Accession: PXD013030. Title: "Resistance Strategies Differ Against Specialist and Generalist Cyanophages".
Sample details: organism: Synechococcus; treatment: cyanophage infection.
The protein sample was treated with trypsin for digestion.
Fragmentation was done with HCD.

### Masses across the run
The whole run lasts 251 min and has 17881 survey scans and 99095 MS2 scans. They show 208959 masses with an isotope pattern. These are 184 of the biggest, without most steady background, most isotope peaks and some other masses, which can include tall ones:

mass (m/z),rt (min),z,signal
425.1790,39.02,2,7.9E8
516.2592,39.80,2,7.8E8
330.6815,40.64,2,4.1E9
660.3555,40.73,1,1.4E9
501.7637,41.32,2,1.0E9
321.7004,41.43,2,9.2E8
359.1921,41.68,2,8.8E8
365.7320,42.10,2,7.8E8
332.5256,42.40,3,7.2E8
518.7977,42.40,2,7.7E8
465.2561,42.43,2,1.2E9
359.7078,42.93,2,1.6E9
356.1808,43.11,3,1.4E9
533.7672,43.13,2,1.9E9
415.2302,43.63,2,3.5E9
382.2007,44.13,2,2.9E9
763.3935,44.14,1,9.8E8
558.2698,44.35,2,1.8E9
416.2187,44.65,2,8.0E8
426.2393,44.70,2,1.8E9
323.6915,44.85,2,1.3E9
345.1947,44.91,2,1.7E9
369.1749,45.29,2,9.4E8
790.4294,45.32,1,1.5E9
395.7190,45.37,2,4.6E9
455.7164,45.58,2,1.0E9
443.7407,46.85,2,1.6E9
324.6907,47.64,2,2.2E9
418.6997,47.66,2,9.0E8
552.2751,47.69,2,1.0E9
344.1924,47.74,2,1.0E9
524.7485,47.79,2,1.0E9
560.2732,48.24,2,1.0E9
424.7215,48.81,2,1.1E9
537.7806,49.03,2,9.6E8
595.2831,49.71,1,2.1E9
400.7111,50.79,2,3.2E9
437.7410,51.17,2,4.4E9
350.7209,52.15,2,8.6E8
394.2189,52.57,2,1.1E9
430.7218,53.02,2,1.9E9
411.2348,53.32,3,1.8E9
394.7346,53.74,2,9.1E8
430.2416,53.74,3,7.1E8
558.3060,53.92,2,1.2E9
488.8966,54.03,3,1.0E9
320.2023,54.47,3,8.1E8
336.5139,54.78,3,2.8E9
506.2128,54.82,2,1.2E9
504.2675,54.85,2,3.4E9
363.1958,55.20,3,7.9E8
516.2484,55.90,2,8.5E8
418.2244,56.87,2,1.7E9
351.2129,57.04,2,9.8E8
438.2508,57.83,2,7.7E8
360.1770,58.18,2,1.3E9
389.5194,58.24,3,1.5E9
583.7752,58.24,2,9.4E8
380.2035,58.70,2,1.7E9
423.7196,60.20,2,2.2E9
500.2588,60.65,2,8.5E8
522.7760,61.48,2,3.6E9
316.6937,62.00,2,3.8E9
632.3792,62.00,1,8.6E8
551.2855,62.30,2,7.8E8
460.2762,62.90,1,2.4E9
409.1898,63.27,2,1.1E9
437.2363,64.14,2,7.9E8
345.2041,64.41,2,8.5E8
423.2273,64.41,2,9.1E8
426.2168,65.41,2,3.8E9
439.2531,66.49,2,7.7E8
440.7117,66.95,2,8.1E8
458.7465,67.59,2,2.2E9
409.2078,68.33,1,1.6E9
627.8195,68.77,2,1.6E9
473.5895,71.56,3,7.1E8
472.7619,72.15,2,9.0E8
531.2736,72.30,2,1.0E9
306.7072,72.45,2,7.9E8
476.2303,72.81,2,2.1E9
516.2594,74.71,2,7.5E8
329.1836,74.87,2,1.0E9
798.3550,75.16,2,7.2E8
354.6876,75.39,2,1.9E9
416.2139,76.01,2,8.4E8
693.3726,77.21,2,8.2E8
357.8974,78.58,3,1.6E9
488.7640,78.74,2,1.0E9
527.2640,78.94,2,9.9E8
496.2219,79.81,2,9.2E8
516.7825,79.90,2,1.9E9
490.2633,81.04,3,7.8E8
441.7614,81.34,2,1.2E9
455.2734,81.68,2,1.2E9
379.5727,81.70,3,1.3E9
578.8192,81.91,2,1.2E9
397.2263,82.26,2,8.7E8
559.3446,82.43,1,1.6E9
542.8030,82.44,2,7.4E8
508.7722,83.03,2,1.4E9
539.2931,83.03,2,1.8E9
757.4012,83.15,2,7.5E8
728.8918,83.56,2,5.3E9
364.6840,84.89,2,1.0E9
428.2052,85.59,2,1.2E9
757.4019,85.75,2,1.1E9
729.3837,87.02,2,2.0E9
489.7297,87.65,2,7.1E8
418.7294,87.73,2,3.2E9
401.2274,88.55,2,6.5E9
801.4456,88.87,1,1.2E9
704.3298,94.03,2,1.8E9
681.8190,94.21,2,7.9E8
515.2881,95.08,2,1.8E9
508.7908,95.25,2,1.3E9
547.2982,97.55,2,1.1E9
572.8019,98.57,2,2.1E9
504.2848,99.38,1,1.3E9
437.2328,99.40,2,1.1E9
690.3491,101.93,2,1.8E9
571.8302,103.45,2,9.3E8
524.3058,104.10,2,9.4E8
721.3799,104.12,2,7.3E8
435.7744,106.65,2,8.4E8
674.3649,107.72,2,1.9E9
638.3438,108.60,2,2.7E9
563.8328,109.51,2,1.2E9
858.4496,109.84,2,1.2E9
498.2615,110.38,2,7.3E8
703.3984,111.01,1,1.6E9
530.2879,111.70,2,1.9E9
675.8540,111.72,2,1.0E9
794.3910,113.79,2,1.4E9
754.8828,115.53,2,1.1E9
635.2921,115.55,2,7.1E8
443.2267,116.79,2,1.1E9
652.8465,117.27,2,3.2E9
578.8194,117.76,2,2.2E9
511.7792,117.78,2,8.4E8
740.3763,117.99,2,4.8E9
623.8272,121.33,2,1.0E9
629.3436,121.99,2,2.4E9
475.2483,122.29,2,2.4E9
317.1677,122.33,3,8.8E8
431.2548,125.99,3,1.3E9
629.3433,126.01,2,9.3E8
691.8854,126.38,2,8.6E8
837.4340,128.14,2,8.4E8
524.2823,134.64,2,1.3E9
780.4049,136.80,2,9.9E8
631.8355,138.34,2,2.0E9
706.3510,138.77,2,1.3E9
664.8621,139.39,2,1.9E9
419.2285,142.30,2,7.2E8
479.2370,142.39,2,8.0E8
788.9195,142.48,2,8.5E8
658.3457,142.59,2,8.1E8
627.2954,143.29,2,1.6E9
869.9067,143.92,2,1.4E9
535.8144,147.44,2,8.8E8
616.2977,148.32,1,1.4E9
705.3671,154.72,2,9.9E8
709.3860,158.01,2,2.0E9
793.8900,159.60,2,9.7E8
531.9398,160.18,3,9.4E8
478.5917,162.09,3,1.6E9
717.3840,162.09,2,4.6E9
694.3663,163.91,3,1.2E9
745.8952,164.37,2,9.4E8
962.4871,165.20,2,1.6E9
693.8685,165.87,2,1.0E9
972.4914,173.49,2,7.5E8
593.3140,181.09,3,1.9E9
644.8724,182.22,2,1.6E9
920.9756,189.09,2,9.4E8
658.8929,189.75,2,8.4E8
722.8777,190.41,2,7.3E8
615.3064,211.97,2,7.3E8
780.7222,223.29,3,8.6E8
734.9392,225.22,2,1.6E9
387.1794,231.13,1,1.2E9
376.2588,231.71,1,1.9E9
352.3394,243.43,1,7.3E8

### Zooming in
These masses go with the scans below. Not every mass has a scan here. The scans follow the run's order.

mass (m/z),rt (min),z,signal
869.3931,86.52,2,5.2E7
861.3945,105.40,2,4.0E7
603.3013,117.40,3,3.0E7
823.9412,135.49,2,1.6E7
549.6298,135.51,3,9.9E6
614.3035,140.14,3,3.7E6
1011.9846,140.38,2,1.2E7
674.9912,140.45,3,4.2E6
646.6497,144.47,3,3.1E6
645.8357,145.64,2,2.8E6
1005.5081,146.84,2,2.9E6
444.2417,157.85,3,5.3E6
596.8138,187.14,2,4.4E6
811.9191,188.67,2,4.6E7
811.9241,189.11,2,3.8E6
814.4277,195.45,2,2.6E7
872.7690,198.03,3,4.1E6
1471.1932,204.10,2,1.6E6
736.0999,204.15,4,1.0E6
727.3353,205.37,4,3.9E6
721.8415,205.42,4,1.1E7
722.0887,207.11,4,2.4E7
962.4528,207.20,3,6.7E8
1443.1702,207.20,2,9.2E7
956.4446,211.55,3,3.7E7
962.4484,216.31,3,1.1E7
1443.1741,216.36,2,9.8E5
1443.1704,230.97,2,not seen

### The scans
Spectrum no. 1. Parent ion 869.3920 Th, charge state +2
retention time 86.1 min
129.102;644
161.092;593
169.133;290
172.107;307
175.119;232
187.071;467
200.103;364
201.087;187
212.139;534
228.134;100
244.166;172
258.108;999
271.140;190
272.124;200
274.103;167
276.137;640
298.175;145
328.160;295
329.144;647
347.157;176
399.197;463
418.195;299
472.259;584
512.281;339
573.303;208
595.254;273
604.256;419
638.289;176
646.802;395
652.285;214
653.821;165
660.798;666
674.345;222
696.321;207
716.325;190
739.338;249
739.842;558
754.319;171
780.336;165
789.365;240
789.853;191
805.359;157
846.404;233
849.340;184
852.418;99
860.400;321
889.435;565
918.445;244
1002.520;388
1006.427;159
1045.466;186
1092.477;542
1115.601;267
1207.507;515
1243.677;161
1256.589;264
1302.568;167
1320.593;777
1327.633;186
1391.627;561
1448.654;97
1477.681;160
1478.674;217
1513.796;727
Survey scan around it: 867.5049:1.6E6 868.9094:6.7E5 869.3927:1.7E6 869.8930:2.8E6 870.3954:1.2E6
Peak labels: 161.092 y(2)+ +AA; 347.157 y(4)+ +GE; 418.195 y(5)+ +A; 276.137 b(2)+ +KM[Oxidation]; 472.259 b(4)+ +PV; 573.303 b(5)+ +T; 674.345 b(6)+ +T; 846.404 b(8)+ +GD; 1006.427 b(9)+ +C[Carbamidomethyl]; 1207.507 b(11)+ +SN; 604.256 b(11)++; 1320.593 b(12)+ +I; 660.798 b(12)++; 1391.627 b(13)+ +A; 696.321 b(13)++; 1448.654 b(14)+ +G; 272.124 y(3)-H2O+; 329.144 y(4)-H2O+; 212.139 b(2)-CH4SO+; 595.254 b(11)-H2O++; 1256.589 b(12)-CH4SO+; 1302.568 b(12)-H2O+; 652.285 b(12)-NH3++; 1327.633 b(13)-CH4SO+; 716.325 b(14)-NH3++; 780.336 b(15)-H2O++; 860.400 parent-H2O++; 187.071 internal-GE; 201.087 internal-EA; 228.134 internal-NI; 258.108 internal-AGE; 274.103 internal-TGD; 298.175 internal-PVT
Candidate: KM[Oxidation]PVTTGDC[Carbamidomethyl]SNIAGEAA, probability 0.98

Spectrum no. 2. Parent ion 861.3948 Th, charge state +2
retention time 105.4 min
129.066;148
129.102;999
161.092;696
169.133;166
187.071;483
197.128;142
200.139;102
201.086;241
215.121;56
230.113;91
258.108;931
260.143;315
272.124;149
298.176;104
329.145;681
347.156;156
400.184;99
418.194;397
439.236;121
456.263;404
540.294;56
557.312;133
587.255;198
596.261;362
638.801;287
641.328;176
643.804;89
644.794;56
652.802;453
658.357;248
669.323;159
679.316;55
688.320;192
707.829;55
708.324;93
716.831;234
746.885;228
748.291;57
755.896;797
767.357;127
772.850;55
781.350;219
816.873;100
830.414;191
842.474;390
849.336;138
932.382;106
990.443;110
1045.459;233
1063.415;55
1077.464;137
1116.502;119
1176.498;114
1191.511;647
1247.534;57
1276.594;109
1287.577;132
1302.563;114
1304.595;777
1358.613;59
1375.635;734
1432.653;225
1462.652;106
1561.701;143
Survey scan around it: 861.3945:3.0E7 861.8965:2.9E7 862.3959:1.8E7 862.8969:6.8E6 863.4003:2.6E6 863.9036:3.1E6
Relative to scan 1, the neutral mass is about 15.99 Da lighter. Recurring here: that scan's y(2)+, y(4)+ and y(5)+. Shifted by that mass: that scan's b(2)+ to 260.143, b(4)+ to 456.263, b(5)+ to 557.312, b(6)+ to 658.357, b(8)+ to 830.414.
Peak labels: 161.092 y(2)+ +AA; 347.156 y(4)+ +GE; 418.194 y(5)+ +A; 1462.652 y(15)+; 260.143 b(2)+ +KM; 456.263 b(4)+ +PV; 557.312 b(5)+ +T; 658.357 b(6)+ +T; 830.414 b(8)+ +GD; 990.443 b(9)+ +C[Carbamidomethyl]; 1077.464 b(10)+ +S; 1191.511 b(11)+ +N; 596.261 b(11)++; 1304.595 b(12)+ +I; 652.802 b(12)++; 1375.635 b(13)+ +A; 688.320 b(13)++; 1432.653 b(14)+ +G; 716.831 b(14)++; 1561.701 b(15)+ +E; 781.350 b(15)++; 816.873 b(16)++ +A; 272.124 y(3)-H2O+; 329.145 y(4)-H2O+; 400.184 y(5)-H2O+; 439.236 b(4)-NH3+; 641.328 b(6)-NH3+; 587.255 b(11)-H2O++; 1287.577 b(12)-NH3+; 643.804 b(12)-H2O++; 1358.613 b(13)-NH3+; 679.316 b(13)-H2O++; 707.829 b(14)-H2O++; 708.324 b(14)-NH3++; 1276.594 a(12)+; 129.066 internal-AG; 169.133 internal-PV-CO; 187.071 internal-GE; 197.128 internal-PV; 201.086 internal-EA; 258.108 internal-AGE; 298.176 internal-PVT
Candidate: KMPVTTGDC[Carbamidomethyl]SNIAGEAA, probability 0.99

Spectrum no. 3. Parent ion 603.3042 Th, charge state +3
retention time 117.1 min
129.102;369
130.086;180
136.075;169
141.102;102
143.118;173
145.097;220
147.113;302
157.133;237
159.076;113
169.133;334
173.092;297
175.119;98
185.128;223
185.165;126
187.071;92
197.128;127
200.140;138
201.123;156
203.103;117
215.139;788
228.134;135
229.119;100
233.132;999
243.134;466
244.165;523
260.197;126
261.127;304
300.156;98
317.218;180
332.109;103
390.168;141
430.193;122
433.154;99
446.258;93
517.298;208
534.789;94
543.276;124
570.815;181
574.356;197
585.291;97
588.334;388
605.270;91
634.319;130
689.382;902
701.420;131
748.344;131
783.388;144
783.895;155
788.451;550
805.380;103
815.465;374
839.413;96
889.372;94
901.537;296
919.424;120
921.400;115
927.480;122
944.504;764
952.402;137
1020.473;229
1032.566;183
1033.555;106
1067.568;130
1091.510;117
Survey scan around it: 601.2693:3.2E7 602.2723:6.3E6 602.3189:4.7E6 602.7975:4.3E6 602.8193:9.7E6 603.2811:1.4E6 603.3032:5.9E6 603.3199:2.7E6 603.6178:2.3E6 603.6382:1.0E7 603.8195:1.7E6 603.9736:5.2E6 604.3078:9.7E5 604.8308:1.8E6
Peak labels: 147.113 y(1)+ +K; 260.197 y(2)+ +I; 574.356 y(5)+ +GKE; 689.382 y(6)+ +N[Deamidated]; 788.451 y(7)+ +V; 901.537 y(8)+ +L; 1032.566 y(9)+ +M; 783.388 y(14)++; 243.134 b(2)+ +IE; 129.102 y(1)-H2O+; 130.086 y(1)-NH3+; 215.139 a(2)+; 332.109 internal-TDD; 430.193 internal-N[Deamidated]GKE; 433.154 internal-TTDD; 783.895 y(14)++ M+1
Candidate: IETTDDTMLVN[Deamidated]GKEIK, probability 0.99

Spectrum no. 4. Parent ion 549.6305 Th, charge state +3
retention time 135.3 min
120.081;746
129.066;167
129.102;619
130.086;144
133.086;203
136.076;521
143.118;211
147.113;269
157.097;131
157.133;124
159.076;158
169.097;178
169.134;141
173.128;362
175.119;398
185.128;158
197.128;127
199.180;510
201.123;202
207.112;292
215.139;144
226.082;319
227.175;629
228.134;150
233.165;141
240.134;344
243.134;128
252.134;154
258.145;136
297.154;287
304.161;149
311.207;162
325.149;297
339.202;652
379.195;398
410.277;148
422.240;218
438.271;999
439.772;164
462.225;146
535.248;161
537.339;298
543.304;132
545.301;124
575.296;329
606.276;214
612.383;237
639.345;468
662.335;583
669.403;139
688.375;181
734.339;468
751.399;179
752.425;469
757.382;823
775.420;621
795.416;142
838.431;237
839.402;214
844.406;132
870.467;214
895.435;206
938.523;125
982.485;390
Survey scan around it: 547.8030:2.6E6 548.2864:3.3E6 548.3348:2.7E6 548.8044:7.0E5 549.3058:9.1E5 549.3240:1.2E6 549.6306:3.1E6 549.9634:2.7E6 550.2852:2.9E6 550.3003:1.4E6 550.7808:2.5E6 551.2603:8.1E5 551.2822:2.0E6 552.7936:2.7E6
Peak labels: 147.113 y(1)+ +K; 422.240 y(3)+ +FQ; 751.399 y(6)+ +SEL; 838.431 y(7)+ +S; 982.485 y(9)+ +SG; 775.420 y(15)++; 169.097 b(2)+ +PA; 240.134 b(3)+ +A; 339.202 b(4)+ +V; 438.271 b(5)+ +V; 537.339 b(6)+ +V; 752.425 b(8)+ +QS; 129.102 y(1)-H2O+; 130.086 y(1)-NH3+; 258.145 y(2)-NH3+; 311.207 a(4)+; 410.277 a(5)+; 120.081 imm. F
Candidate: PAAVVVQSGSSELFQK, probability 0.99

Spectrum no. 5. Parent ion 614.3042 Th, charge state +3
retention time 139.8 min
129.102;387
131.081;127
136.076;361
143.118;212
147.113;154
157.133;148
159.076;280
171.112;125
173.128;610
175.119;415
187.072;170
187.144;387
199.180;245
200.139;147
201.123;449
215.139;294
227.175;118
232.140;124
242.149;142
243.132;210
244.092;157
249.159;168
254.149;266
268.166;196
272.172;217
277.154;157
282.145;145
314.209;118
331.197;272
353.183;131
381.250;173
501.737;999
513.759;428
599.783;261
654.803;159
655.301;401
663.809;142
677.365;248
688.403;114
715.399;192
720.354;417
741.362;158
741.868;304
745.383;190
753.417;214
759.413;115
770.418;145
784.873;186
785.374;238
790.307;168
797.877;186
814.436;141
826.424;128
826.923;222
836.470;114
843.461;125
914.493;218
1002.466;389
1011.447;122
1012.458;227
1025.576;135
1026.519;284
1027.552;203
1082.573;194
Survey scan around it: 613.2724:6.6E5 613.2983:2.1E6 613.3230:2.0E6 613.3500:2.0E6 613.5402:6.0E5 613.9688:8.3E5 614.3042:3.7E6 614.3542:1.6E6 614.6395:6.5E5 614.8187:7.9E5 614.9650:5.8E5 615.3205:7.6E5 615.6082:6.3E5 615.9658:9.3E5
Peak labels: 175.119 y(1)+ +R; 677.365 y(6)+; 814.436 y(7)+ +H; 1026.519 y(9)+ +PD; 513.759 y(9)++; 599.783 y(11)++ +GD; 663.809 y(12)++ +Q; 720.354 y(13)++ +L; 784.873 y(14)++ +E; 159.076 b(2)+ +AS; 654.803 y(12)-H2O++; 655.301 y(12)-NH3++; 254.149 b(3)-H2O+; 131.081 a(2)+; 785.374 y(14)++ M+1
Candidate: ASLELQGDPDHGGQLFR picked at isotope +1, probability 0.99

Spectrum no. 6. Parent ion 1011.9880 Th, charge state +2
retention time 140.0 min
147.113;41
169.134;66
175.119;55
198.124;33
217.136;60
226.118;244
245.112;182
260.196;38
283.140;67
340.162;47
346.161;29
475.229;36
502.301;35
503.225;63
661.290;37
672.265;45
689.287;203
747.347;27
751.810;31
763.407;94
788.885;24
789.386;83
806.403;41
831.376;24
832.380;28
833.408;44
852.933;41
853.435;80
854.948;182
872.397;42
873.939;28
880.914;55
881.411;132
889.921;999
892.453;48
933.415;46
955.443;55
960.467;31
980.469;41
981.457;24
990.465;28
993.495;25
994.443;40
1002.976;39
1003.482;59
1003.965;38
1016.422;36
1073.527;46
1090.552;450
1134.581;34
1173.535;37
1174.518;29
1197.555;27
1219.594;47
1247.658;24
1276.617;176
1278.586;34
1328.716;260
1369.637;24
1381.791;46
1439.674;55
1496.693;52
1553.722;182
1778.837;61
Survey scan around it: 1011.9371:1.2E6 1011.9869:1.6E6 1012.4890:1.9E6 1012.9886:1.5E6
Peak labels: 147.113 y(1)+ +K; 260.196 y(2)+ +I; 502.301 y(4)+ +NQ; 763.407 y(7)+ +GGF; 892.453 y(8)+ +E; 993.495 y(9)+ +T; 1090.552 y(10)+ +P; 1219.594 y(11)+ +E; 1276.617 y(12)+ +G; 1439.674 y(13)+ +Y; 1496.693 y(14)+ +G; 1553.722 y(15)+ +G; 1778.837 y(17)+ +PQ; 889.921 y(17)++; 955.443 y(18)++ +M; 747.347 b(7)+; 933.415 b(9)+ +GE; 1073.527 y(10)-NH3+; 832.380 y(16)-H2O++; 880.914 y(17)-H2O++; 881.411 y(17)-NH3++; 217.136 a(2)+; 1002.976 parent-H2O++; 198.124 internal-PQ-CO; 226.118 internal-PQ; 283.140 internal-PQG; 340.162 internal-PQGG; 503.225 internal-PQGGY; 1003.482 parent-H2O++ M+1
Candidate: LMPQGGYGEPTEGGFNQIK, probability 0.99

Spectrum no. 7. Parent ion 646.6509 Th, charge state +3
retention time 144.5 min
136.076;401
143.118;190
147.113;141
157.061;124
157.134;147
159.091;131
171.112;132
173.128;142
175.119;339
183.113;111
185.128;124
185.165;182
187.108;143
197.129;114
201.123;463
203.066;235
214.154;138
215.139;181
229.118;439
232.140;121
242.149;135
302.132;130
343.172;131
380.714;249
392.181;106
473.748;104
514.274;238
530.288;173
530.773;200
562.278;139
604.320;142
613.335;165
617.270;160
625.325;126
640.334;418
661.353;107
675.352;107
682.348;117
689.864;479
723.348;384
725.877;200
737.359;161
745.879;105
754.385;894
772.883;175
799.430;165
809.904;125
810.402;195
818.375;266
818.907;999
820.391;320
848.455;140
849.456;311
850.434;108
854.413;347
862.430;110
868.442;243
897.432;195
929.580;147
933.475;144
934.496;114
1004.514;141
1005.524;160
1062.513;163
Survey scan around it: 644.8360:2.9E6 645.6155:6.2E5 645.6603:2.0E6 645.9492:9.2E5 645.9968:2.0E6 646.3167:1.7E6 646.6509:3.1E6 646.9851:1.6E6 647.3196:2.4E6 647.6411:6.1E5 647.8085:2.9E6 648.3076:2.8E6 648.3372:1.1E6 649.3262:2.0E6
Peak labels: 175.119 y(1)+ +R; 604.320 y(5)+; 380.714 y(6)++ +R; 473.748 y(8)++ +AD; 530.288 y(9)++ +L; 661.353 y(11)++ +VY; 754.385 y(12)++ +E[Carbamidomethyl]; 818.907 y(13)++ +E; 868.442 y(14)++ +V; 203.066 b(2)+ +SD; 302.132 b(3)+ +V; 745.879 y(12)-NH3++; 809.904 y(13)-H2O++; 343.172 internal-ADR; 136.076 imm. Y; 810.402 y(13)-H2O++ M+1
Candidate: SDVEE[Carbamidomethyl]VYLADRPANFR, probability 0.20 or SDVEEVYLAD[Carbamidomethyl]RPANFR, probability 0.10 or SDVE[Carbamidomethyl]EVYLADRPANFR, probability 0.05 or another sequence or form, probability 0.65
The peaks do not settle the modification site.

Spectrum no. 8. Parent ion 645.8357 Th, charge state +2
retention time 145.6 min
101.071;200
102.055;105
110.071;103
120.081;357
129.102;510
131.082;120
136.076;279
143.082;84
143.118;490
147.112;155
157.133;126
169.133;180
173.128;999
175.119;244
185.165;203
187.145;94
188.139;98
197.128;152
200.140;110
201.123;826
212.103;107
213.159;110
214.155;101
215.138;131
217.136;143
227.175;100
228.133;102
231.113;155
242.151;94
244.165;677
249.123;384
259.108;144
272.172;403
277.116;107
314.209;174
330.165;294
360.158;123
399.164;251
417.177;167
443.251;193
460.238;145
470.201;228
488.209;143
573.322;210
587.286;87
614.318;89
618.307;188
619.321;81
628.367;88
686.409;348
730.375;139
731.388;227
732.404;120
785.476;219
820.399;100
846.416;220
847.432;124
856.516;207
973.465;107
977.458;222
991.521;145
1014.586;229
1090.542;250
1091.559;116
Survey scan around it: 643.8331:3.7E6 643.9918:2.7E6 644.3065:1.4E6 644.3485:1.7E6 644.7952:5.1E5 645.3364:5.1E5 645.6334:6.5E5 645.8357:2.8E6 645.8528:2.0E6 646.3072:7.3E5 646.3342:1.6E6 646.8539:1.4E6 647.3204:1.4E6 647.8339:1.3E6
Peak labels: 618.307 y(5)+; 731.388 y(6)+ +L; 846.416 y(7)+ +D; 977.458 y(8)+ +M; 1090.542 y(9)+ +L; 201.123 b(2)+ +TV; 314.209 b(3)+ +L; 587.286 b(10)++; 173.128 a(2)+; 360.158 internal-LMD; 101.071 imm. Q; 102.055 imm. E
Candidate: TVLMDLKEQDV, probability 0.99

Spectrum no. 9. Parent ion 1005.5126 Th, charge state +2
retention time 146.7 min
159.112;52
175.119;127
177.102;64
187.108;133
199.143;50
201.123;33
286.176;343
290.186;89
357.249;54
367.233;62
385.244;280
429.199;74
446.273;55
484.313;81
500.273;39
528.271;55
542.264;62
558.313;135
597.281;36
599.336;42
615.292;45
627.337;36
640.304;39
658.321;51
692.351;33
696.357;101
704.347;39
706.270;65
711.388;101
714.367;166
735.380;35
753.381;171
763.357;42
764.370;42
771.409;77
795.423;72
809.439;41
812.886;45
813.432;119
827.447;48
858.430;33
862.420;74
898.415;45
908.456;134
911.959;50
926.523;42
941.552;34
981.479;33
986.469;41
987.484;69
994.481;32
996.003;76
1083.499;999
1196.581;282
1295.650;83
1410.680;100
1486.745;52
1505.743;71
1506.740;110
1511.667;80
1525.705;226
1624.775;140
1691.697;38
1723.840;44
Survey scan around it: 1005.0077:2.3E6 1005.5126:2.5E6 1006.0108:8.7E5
Peak labels: 175.119 y(1)+ +R; 446.273 y(4)+ +SAL; 711.388 y(6)+ +QH; 1083.499 y(9)+ +PC[Carbamidomethyl]D; 1196.581 y(10)+ +L; 1295.650 y(11)+ +V; 1410.680 y(12)+ +D; 1525.705 y(13)+ +D; 763.357 y(13)++; 1624.775 y(14)+ +V; 812.886 y(14)++; 1723.840 y(15)+ +V; 862.420 y(15)++; 911.959 y(16)++ +V; 187.108 b(2)+ +SV; 286.176 b(3)+ +V; 385.244 b(4)+ +V; 484.313 b(5)+ +V; 599.336 b(6)+ +D; 714.367 b(7)+ +D; 813.432 b(8)+ +V; 926.523 b(9)+ +L; 367.233 b(4)-H2O+; 696.357 b(7)-H2O+; 795.423 b(8)-H2O+; 159.112 a(2)+; 357.249 a(4)+; 996.003 parent-H2O++; 199.143 internal-VV; 429.199 internal-VVDD
Candidate: SVVVVDDVLPC[Carbamidomethyl]DQHSALR picked at isotope +1, probability 0.99

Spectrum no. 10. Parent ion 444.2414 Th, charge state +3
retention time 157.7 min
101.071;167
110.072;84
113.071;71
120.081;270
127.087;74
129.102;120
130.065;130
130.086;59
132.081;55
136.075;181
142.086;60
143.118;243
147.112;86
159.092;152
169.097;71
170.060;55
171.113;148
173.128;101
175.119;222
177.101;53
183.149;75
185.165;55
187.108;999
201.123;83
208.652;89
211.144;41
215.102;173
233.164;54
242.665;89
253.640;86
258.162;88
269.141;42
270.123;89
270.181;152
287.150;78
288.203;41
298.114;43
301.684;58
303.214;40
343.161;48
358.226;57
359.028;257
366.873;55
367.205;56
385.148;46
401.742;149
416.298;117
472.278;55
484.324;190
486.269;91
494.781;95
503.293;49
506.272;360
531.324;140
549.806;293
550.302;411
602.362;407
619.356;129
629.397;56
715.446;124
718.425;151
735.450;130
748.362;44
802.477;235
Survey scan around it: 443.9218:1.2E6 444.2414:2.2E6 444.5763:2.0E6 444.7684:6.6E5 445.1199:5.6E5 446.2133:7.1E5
Peak labels: 175.119 y(1)+ +R; 303.214 y(2)+ +K; 416.298 y(3)+ +L; 208.652 y(3)++; 531.324 y(4)+ +D; 602.362 y(5)+ +A; 301.684 y(5)++; 715.446 y(6)+ +L; 358.226 y(6)++; 802.477 y(7)+ +S; 401.742 y(7)++; 494.781 y(8)++ +W; 215.102 b(2)+ +DV; 343.161 b(3)+ +Q; 486.269 y(8)-NH3++; 549.806 y(9)-H2O++; 550.302 y(9)-NH3++; 187.108 a(2)+; 173.128 internal-SL-CO; 201.123 internal-SL; 101.071 imm. Q; 159.092 imm. W
Candidate: DVQWSLADLKR, probability 0.99

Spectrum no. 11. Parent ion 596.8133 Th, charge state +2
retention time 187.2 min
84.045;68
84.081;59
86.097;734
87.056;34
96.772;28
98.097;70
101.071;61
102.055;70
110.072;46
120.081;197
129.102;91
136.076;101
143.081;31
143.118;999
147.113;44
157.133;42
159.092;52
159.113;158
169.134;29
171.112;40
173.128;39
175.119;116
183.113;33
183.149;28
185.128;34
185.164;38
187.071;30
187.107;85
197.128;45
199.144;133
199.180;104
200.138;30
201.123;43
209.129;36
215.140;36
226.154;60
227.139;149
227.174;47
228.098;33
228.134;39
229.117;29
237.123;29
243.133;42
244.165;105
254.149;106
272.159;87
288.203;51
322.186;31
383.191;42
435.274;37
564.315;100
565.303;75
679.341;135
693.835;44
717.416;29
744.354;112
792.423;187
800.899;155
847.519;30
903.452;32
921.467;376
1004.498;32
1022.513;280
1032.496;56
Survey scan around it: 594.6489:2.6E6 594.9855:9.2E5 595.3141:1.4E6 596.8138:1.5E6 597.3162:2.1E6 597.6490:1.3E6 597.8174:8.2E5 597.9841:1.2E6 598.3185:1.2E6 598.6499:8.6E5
Peak labels: 175.119 y(1)+ +R; 322.186 y(2)+ +F; 435.274 y(3)+ +L; 564.315 y(4)+ +E; 679.341 y(5)+ +D; 792.423 y(6)+ +L; 921.467 y(7)+ +E; 1022.513 y(8)+ +T; 171.112 b(1)+ +[Carbamidomethyl]-L; 272.159 b(2)+ +T; 903.452 y(7)-H2O+; 1004.498 y(8)-H2O+; 254.149 b(2)-H2O+; 383.191 b(3)-H2O+; 143.118 a(1)+; 244.165 a(2)+; 201.123 internal-LD-CO; 215.140 internal-EL-CO; 229.117 internal-LD; 243.133 internal-EL; 84.045 imm. E-H2O; 86.097 imm. L/I; 102.055 imm. E; 120.081 imm. F
Candidate: [Carbamidomethyl]-LTELDELFR, probability 0.80 or another sequence or form, probability 0.20

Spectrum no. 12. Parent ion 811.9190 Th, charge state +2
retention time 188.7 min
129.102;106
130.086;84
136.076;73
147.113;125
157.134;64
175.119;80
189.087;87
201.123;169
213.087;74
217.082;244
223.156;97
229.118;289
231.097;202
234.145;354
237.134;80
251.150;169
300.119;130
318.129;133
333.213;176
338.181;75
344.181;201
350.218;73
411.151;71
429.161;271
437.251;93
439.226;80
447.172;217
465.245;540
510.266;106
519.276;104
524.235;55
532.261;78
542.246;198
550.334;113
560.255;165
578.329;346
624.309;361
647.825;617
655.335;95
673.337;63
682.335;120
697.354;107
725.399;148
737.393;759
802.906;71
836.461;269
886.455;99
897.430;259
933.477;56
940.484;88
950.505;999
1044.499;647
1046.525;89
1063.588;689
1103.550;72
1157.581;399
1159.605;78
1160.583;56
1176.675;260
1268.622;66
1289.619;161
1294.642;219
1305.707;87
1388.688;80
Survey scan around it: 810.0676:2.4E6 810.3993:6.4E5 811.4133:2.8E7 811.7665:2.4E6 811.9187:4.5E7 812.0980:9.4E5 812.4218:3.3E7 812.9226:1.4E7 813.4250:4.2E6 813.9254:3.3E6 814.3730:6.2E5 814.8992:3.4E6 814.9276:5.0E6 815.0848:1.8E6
Peak labels: 175.119 y(1)+ +R; 338.181 y(2)+ +Y; 439.226 y(3)+ +T; 510.266 y(4)+ +A; 624.309 y(5)+ +N; 737.393 y(6)+ +I; 836.461 y(7)+ +V; 950.505 y(8)+ +N; 1063.588 y(9)+ +L; 1176.675 y(10)+ +L; 1305.707 y(11)+ +E; 217.082 b(2)+ +SE; 318.129 b(3)+ +T; 447.172 b(4)+ +E; 560.255 b(5)+ +L; 673.337 b(6)+ +L; 886.455 b(8)+ +NV; 933.477 y(8)-NH3+; 300.119 b(3)-H2O+; 429.161 b(4)-H2O+; 542.246 b(5)-H2O+; 655.335 b(6)-H2O+; 189.087 a(2)+; 532.261 a(5)+; 213.087 internal-ET-H2O; 231.097 internal-ET; 344.181 internal-TEL; 136.076 imm. Y
Candidate: SETELLNVINATYR, probability 0.99

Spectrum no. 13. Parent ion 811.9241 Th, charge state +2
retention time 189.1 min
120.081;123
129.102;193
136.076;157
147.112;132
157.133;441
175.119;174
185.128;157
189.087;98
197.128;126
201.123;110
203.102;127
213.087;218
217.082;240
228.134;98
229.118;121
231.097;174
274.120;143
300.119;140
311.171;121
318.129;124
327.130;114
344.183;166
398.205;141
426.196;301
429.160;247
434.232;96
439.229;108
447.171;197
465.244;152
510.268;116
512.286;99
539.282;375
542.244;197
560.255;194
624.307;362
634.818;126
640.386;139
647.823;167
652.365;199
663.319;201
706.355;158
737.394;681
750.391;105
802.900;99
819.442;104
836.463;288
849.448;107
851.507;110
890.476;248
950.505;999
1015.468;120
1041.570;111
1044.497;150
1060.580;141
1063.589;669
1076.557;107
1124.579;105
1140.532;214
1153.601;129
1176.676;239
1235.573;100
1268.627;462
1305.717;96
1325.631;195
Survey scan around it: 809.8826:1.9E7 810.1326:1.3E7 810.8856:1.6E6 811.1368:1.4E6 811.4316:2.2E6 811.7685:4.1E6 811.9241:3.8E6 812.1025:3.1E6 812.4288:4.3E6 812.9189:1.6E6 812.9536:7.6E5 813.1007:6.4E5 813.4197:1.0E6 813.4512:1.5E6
The same precursor as scan 12 and at about the same time. The peaks in common include scan 12's y(4)+, y(5)+, y(6)+, y(7)+, y(8)+, y(9)+, y(10)+ and y(11)+.
Peak labels: 175.119 y(1)+ +R; 439.229 y(3)+ +TY; 510.268 y(4)+ +A; 624.307 y(5)+ +N; 737.394 y(6)+ +I; 836.463 y(7)+ +V; 950.505 y(8)+ +N; 1063.589 y(9)+ +L; 1176.676 y(10)+ +L; 1305.717 y(11)+ +E; 217.082 b(2)+ +SE; 318.129 b(3)+ +T; 447.171 b(4)+ +E; 560.255 b(5)+ +L; 819.442 y(7)-NH3+; 300.119 b(3)-H2O+; 429.160 b(4)-H2O+; 542.244 b(5)-H2O+; 1268.627 b(12)-NH3+; 189.087 a(2)+; 203.102 internal-ET-CO; 213.087 internal-ET-H2O; 228.134 internal-LN; 231.097 internal-ET; 344.183 internal-TEL; 136.076 imm. Y
Candidate: SETELLNVINATYR, probability 0.99

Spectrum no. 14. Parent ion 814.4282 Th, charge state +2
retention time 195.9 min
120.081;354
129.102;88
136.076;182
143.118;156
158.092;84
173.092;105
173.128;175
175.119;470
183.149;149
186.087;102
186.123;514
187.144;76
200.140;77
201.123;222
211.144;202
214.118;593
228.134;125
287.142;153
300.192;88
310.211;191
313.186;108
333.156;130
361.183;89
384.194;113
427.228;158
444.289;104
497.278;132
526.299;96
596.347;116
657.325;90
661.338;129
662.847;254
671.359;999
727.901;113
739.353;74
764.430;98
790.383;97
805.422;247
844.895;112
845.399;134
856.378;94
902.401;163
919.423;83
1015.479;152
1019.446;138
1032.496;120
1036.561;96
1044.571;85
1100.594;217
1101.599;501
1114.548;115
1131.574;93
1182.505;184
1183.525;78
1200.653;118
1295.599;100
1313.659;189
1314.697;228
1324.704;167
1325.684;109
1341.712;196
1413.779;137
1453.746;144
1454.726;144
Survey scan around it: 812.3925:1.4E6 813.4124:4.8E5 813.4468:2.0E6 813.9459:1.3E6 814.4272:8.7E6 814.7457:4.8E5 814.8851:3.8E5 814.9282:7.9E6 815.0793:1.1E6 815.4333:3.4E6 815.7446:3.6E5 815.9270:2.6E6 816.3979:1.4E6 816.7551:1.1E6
Peak labels: 175.119 y(1)+ +R; 361.183 y(3)+ +GE; 661.338 y(6)+ +SGR; 790.383 y(7)+ +E; 919.423 y(8)+ +E; 1131.574 y(10)+ +VI; 1341.712 y(12)+ +PI; 671.359 y(12)++; 727.901 y(13)++ +I; 287.142 b(2)+ +[Acetyl]-MI; 384.194 b(3)+ +P; 497.278 b(4)+ +I; 596.347 b(5)+ +V; 1324.704 b(12)+; 662.847 b(12)++; 1453.746 b(13)+ +E; 158.092 y(1)-NH3+; 902.401 y(8)-NH3+; 1015.479 y(9)-NH3+; 1114.548 y(10)-NH3+; 805.422 parent-H2O++; 310.211 internal-PIV
Candidate: [Acetyl]-MIPIVIEESGRGER, probability 0.99

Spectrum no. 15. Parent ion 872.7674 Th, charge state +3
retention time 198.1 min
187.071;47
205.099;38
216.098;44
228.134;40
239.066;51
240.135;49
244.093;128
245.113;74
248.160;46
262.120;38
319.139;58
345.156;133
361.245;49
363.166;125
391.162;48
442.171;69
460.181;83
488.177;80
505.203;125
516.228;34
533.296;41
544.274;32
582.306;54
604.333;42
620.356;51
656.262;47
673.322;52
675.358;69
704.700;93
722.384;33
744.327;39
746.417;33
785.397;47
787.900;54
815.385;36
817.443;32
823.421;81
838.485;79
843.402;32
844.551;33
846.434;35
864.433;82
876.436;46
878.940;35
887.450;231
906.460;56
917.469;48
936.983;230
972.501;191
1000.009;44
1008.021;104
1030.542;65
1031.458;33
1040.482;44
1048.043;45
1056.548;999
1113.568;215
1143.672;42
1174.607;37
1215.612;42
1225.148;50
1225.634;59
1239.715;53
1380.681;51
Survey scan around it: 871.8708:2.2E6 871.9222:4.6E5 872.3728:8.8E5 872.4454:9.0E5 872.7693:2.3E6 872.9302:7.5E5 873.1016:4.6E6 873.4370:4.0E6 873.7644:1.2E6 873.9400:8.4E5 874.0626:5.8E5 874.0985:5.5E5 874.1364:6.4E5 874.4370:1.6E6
Peak labels: 248.160 y(2)+ +TK; 361.245 y(3)+ +L; 533.296 y(5)+ +GD; 604.333 y(6)+ +A; 817.443 y(9)+ +AAA; 722.384 y(15)++; 787.900 y(16)++ +M; 823.421 y(17)++ +A; 887.450 y(18)++ +Q; 936.983 y(19)++ +V; 972.501 y(20)++ +A; 1008.021 y(21)++ +A; 1056.548 y(22)++ +P; 1113.568 y(23)++ +N; 1215.612 y(25)++ +GF; 187.071 b(2)+ +AD; 244.093 b(3)+ +G; 391.162 b(4)+ +F; 505.203 b(5)+ +N; 744.327 b(8)+ +PAA; 843.402 b(9)+ +V; 878.940 y(18)-NH3++; 1048.043 y(22)-NH3++; 488.177 b(5)-NH3+; 656.262 b(7)-NH3+; 216.098 a(3)+; 363.166 a(4)+; 205.099 internal-GF; 228.134 internal-VQ; 240.135 internal-PAA; 262.120 internal-FN; 319.139 internal-GFN
Candidate: ADGFNPAAVQAMINRGDAAAAAGDLTK, probability 0.99

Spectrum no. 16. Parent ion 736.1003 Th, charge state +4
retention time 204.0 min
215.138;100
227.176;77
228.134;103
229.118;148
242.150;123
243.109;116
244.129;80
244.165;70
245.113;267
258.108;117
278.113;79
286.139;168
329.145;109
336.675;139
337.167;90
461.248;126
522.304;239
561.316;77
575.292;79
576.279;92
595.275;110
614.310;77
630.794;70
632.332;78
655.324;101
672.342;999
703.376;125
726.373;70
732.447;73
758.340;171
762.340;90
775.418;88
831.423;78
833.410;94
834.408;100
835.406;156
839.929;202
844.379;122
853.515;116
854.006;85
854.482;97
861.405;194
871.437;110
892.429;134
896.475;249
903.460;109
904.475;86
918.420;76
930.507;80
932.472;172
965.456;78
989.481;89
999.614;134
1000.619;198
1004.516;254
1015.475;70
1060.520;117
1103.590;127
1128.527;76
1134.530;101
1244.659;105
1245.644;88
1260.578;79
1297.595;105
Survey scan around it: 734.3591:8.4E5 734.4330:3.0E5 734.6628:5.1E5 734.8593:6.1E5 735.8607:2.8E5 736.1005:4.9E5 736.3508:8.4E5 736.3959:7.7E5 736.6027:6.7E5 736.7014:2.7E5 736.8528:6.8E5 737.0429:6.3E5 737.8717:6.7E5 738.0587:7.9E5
Peak labels: none
Candidate: unknown

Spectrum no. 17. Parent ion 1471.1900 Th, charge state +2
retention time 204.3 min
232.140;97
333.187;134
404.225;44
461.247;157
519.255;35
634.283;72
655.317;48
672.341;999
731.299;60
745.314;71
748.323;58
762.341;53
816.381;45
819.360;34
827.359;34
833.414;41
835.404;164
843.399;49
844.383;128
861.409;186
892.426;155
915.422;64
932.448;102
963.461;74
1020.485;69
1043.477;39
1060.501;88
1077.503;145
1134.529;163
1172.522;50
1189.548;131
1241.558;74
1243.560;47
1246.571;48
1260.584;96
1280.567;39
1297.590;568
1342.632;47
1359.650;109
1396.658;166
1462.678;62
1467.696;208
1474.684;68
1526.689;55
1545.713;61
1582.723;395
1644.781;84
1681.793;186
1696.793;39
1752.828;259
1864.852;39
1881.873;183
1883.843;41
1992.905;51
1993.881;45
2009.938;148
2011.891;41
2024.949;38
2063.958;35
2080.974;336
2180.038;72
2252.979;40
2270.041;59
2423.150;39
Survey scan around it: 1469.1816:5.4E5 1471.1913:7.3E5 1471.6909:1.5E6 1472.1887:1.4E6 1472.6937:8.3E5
Peak labels: none
Candidate: unknown

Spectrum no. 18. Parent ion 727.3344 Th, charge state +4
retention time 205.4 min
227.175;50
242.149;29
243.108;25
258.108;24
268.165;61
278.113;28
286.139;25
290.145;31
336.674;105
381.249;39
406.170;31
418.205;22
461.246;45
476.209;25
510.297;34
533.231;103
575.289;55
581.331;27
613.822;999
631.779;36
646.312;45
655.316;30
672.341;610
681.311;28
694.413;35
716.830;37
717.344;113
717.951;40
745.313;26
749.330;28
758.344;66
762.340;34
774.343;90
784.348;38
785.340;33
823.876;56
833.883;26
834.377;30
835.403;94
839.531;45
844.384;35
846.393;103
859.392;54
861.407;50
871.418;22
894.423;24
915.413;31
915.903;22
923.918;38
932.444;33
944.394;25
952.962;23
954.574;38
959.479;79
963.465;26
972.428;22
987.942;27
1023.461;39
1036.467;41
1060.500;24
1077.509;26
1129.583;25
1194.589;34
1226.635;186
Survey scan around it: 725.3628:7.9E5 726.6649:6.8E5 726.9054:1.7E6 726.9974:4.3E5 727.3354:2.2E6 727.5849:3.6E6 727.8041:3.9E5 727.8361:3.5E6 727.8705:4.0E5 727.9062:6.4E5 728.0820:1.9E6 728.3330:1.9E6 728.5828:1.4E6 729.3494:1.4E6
Peak labels: none
Candidate: not identified

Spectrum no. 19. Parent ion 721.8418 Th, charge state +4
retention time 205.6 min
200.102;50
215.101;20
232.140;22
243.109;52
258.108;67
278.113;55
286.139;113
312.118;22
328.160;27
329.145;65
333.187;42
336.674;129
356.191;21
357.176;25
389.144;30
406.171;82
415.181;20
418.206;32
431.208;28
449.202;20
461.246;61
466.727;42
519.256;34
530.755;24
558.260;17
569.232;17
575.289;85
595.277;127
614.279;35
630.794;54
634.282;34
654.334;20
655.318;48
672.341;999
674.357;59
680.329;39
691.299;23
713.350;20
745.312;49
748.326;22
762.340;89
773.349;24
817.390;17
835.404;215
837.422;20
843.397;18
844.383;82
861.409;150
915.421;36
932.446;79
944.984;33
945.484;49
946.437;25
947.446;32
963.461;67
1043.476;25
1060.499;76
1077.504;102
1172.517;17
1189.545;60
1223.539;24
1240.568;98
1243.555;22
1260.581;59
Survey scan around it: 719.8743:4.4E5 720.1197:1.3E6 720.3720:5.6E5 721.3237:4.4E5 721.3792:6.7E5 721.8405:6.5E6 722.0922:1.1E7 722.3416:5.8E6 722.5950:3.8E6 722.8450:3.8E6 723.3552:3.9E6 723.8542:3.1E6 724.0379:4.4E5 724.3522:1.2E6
Peak labels: 232.140 y(2)+ +GR; 333.187 y(3)+ +T; 461.246 y(5)+ +GA; 575.289 y(6)+ +N; 672.341 y(7)+ +P; 336.674 y(7)++; 835.404 y(8)+ +Y; 418.206 y(8)++; 963.461 y(9)+ +Q; 1077.504 y(10)+ +N; 1240.568 y(11)+ +Y; 356.191 b(4)+; 519.256 b(5)+ +Y; 634.282 b(6)+ +D; 762.340 b(7)+ +Q; 861.409 b(8)+ +V; 932.446 b(9)+ +A; 1060.499 b(10)+ +Q; 1189.545 b(11)+ +E; 1260.581 b(12)+ +A; 558.260 y(6)-NH3+; 654.334 y(7)-H2O+; 655.318 y(7)-NH3+; 328.160 y(7)-NH3++; 817.390 y(8)-H2O+; 946.437 y(9)-NH3+; 1223.539 y(11)-NH3+; 745.312 b(7)-NH3+; 843.397 b(8)-H2O+; 844.383 b(8)-NH3+; 915.421 b(9)-NH3+; 1043.476 b(10)-NH3+; 1172.517 b(11)-NH3+; 1243.555 b(12)-NH3+; 200.102 internal-AQ; 215.101 internal-VD; 243.109 internal-NQ; 258.108 internal-QE; 278.113 internal-NY; 286.139 internal-AVD; 329.145 internal-AQE; 357.176 internal-AVDA; 406.171 internal-YNQ; 415.181 internal-EAVD; 449.202 internal-DAVY; 569.232 internal-YNQY
Candidate: LAGNYDQVAQEAVDAVYNQYPNGATGR, probability 0.99

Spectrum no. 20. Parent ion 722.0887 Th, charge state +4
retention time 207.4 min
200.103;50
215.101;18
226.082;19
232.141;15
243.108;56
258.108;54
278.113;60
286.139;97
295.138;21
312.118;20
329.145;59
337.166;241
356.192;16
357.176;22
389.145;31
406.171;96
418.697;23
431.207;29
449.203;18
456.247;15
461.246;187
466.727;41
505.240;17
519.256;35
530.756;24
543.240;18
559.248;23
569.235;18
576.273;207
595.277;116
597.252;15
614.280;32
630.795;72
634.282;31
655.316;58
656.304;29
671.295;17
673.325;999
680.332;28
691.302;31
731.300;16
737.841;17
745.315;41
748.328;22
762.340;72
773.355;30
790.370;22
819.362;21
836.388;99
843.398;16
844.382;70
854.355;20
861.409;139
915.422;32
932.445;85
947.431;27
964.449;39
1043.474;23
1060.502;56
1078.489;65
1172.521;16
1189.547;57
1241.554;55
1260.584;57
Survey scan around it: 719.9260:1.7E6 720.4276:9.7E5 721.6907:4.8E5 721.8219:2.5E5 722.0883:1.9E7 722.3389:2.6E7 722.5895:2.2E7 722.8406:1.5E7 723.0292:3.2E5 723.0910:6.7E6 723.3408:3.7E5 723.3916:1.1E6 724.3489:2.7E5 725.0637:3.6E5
Compared with scan 19, this peptide measures about 0.99 Da heavier. Shared peaks include scan 19's b(7)+, b(8)+, b(9)+, b(10)+, b(11)+, b(12)+, y(2)+ and y(5)+. Shifted by that mass, divided by the ion's charge: that scan's y(6)+ to 576.273, y(7)+ to 673.325, y(7)++ to 337.166, y(8)+ to 836.388, y(8)++ to 418.697.
Peak labels: 232.141 y(2)+ +GR; 461.246 y(5)+ +GAT; 576.273 y(6)+ +N[Deamidated]; 673.325 y(7)+ +P; 337.166 y(7)++; 836.388 y(8)+ +Y; 418.697 y(8)++; 964.449 y(9)+ +Q; 1078.489 y(10)+ +N; 1241.554 y(11)+ +Y; 356.192 b(4)+; 519.256 b(5)+ +Y; 634.282 b(6)+ +D; 762.340 b(7)+ +Q; 861.409 b(8)+ +V; 932.445 b(9)+ +A; 1060.502 b(10)+ +Q; 1189.547 b(11)+ +E; 1260.584 b(12)+ +A; 559.248 y(6)-NH3+; 655.316 y(7)-H2O+; 656.304 y(7)-NH3+; 819.362 y(8)-NH3+; 745.315 b(7)-NH3+; 843.398 b(8)-H2O+; 844.382 b(8)-NH3+; 915.422 b(9)-NH3+; 1043.474 b(10)-NH3+; 1172.521 b(11)-NH3+; 200.103 internal-AQ; 215.101 internal-VD; 243.108 internal-NQ; 258.108 internal-QE; 278.113 internal-NY; 286.139 internal-AVD; 329.145 internal-AQE; 357.176 internal-AVDA; 406.171 internal-YNQ; 449.203 internal-DAVY; 505.240 internal-VYNQ; 569.235 internal-YNQY
Candidate: LAGNYDQVAQEAVDAVYNQYPN[Deamidated]GATGR, probability 0.99

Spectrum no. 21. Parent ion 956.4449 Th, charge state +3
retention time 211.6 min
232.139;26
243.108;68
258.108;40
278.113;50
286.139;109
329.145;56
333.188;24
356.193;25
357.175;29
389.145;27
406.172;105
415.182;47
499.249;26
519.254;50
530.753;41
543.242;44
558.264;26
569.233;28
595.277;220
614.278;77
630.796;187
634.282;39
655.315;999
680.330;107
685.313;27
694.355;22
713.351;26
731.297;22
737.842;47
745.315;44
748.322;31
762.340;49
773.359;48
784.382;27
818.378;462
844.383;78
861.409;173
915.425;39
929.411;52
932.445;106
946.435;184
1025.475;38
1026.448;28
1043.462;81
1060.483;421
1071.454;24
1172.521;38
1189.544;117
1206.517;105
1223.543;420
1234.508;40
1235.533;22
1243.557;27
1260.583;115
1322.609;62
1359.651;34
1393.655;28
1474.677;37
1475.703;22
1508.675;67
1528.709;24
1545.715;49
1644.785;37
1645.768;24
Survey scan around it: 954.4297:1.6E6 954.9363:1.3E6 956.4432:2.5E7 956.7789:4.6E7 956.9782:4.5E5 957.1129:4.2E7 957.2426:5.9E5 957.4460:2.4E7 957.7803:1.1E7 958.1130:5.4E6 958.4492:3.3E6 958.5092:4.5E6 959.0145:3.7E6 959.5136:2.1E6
Compared with scan 19, the neutral mass is about 17.03 Da lighter. The peaks in common include that scan's b(6)+, b(7)+, b(8)+, b(9)+, b(11)+, b(12)+, y(2)+ and y(3)+. Shifted by that mass: scan 19's y(6)+ to 558.264, y(7)+ to 655.315, y(8)+ to 818.378, y(9)+ to 946.435, y(10)+ to 1060.483.
Peak labels: 232.139 y(2)+ +GR; 333.188 y(3)+ +T; 558.264 y(6)+ +N[Ammonia-loss]GA; 655.315 y(7)+ +P; 818.378 y(8)+ +Y; 946.435 y(9)+ +Q; 1060.483 y(10)+ +N; 1223.543 y(11)+ +Y; 1322.609 y(12)+ +V; 1393.655 y(13)+ +A; 1508.675 y(14)+ +D; 356.193 b(4)+; 519.254 b(5)+ +Y; 634.282 b(6)+ +D; 762.340 b(7)+ +Q; 861.409 b(8)+ +V; 932.445 b(9)+ +A; 1189.544 b(11)+ +QE; 1260.583 b(12)+ +A; 1359.651 b(13)+ +V; 1474.677 b(14)+ +D; 1545.715 b(15)+ +A; 1644.785 b(16)+ +V; 929.411 y(9)-NH3+; 1206.517 y(11)-NH3+; 745.315 b(7)-NH3+; 844.383 b(8)-NH3+; 915.425 b(9)-NH3+; 1172.521 b(11)-NH3+; 1243.557 b(12)-NH3+; 243.108 internal-NQ; 258.108 internal-QE; 278.113 internal-NY; 286.139 internal-AVD; 329.145 internal-AQE; 357.175 internal-AVDA; 406.172 internal-YNQ; 415.182 internal-EAVD; 569.233 internal-YNQY
Candidate: LAGNYDQVAQEAVDAVYNQYPN[Ammonia-loss]GATGR, probability 0.70 or another sequence or form, probability 0.30

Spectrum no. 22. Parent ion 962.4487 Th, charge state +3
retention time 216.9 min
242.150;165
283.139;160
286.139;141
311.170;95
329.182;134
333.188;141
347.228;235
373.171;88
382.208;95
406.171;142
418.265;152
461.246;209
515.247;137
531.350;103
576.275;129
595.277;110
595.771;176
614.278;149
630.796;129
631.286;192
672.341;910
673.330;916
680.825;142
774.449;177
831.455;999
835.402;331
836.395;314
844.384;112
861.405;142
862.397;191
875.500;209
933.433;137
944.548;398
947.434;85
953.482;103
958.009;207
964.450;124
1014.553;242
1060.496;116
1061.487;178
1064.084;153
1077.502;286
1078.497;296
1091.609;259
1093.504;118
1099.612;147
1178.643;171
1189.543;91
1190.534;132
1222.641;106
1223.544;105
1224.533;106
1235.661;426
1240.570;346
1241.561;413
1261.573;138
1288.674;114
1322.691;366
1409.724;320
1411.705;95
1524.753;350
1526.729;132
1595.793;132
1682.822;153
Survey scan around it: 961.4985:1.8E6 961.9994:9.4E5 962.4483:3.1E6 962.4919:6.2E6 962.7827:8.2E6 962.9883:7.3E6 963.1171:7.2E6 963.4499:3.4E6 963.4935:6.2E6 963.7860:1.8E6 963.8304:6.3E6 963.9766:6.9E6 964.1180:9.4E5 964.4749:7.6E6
Same neutral mass as scan 20, at another charge, but 10 min later. Recurring here: that scan's b(11)+, y(5)+, y(6)+, y(7)+, y(8)+, y(9)+, y(10)+ and y(11)+.
Peak labels: 333.188 y(3)+ +TGR; 461.246 y(5)+ +GA; 576.275 y(6)+ +N[Deamidated]; 673.330 y(7)+ +P; 836.395 y(8)+ +Y; 964.450 y(9)+ +Q; 1078.497 y(10)+ +N; 1241.561 y(11)+ +Y; 242.150 b(3)+ +LAG; 861.405 b(8)+; 1060.496 b(10)+ +AQ; 1189.543 b(11)+ +E; 947.434 y(9)-NH3+; 1223.544 y(11)-H2O+; 1224.533 y(11)-NH3+; 844.384 b(8)-NH3+; 286.139 internal-AVD; 406.171 internal-YNQ
Candidate: LAGNYDQVAQEAVDAVYNQYPN[Deamidated]GATGR, probability 0.85 or another sequence or form, probability 0.15

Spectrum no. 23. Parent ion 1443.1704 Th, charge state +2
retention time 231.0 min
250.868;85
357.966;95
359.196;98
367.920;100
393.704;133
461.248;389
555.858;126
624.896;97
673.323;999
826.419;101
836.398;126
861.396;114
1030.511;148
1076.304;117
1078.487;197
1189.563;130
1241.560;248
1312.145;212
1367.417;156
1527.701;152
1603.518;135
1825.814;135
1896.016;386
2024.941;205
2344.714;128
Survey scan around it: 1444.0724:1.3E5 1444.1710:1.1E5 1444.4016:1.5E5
Peak labels: 461.248 y(5)+; 673.323 y(7)+ +PN[Deamidated]; 836.398 y(8)+ +Y; 1078.487 y(10)+ +NQ; 1241.560 y(11)+ +Y; 1825.814 y(17)+; 2024.941 y(19)+ +AQ; 861.396 b(8)+; 1189.563 b(11)+ +AQE; 1527.701 b(15)-H2O+
Candidate: LAGNYDQVAQEAVDAVYNQYPN[Deamidated]GATGR, probability 0.40 or another sequence or form, probability 0.60

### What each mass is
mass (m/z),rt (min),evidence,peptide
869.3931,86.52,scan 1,KM[Oxidation]PVTTGDC[Carbamidomethyl]SNIAGEAA
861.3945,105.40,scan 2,KMPVTTGDC[Carbamidomethyl]SNIAGEAA
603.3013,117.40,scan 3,IETTDDTMLVN[Deamidated]GKEIK
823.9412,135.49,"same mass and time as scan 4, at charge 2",PAAVVVQSGSSELFQK
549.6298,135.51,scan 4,PAAVVVQSGSSELFQK
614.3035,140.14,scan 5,ASLELQGDPDHGGQLFR picked at isotope +1
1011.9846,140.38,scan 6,LMPQGGYGEPTEGGFNQIK
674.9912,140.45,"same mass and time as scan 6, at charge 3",LMPQGGYGEPTEGGFNQIK
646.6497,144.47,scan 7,SDVEE[Carbamidomethyl]VYLADRPANFR (only a guess)
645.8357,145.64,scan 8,TVLMDLKEQDV
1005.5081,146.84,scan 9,SVVVVDDVLPC[Carbamidomethyl]DQHSALR picked at isotope +1
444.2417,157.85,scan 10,DVQWSLADLKR
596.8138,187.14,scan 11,[Carbamidomethyl]-LTELDELFR (uncertain)
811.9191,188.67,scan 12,SETELLNVINATYR
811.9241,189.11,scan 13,SETELLNVINATYR
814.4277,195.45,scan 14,[Acetyl]-MIPIVIEESGRGER
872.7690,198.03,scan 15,ADGFNPAAVQAMINRGDAAAAAGDLTK
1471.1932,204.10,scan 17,no label
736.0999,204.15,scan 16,no label
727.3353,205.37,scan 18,no label
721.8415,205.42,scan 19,LAGNYDQVAQEAVDAVYNQYPNGATGR
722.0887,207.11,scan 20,LAGNYDQVAQEAVDAVYNQYPN[Deamidated]GATGR
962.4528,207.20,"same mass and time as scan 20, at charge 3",LAGNYDQVAQEAVDAVYNQYPN[Deamidated]GATGR
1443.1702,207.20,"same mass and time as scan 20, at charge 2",LAGNYDQVAQEAVDAVYNQYPN[Deamidated]GATGR
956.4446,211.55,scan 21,LAGNYDQVAQEAVDAVYNQYPN[Ammonia-loss]GATGR (uncertain)
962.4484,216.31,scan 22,LAGNYDQVAQEAVDAVYNQYPN[Deamidated]GATGR
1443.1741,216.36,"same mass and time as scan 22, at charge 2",LAGNYDQVAQEAVDAVYNQYPN[Deamidated]GATGR
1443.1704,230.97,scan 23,LAGNYDQVAQEAVDAVYNQYPN[Deamidated]GATGR (only a guess)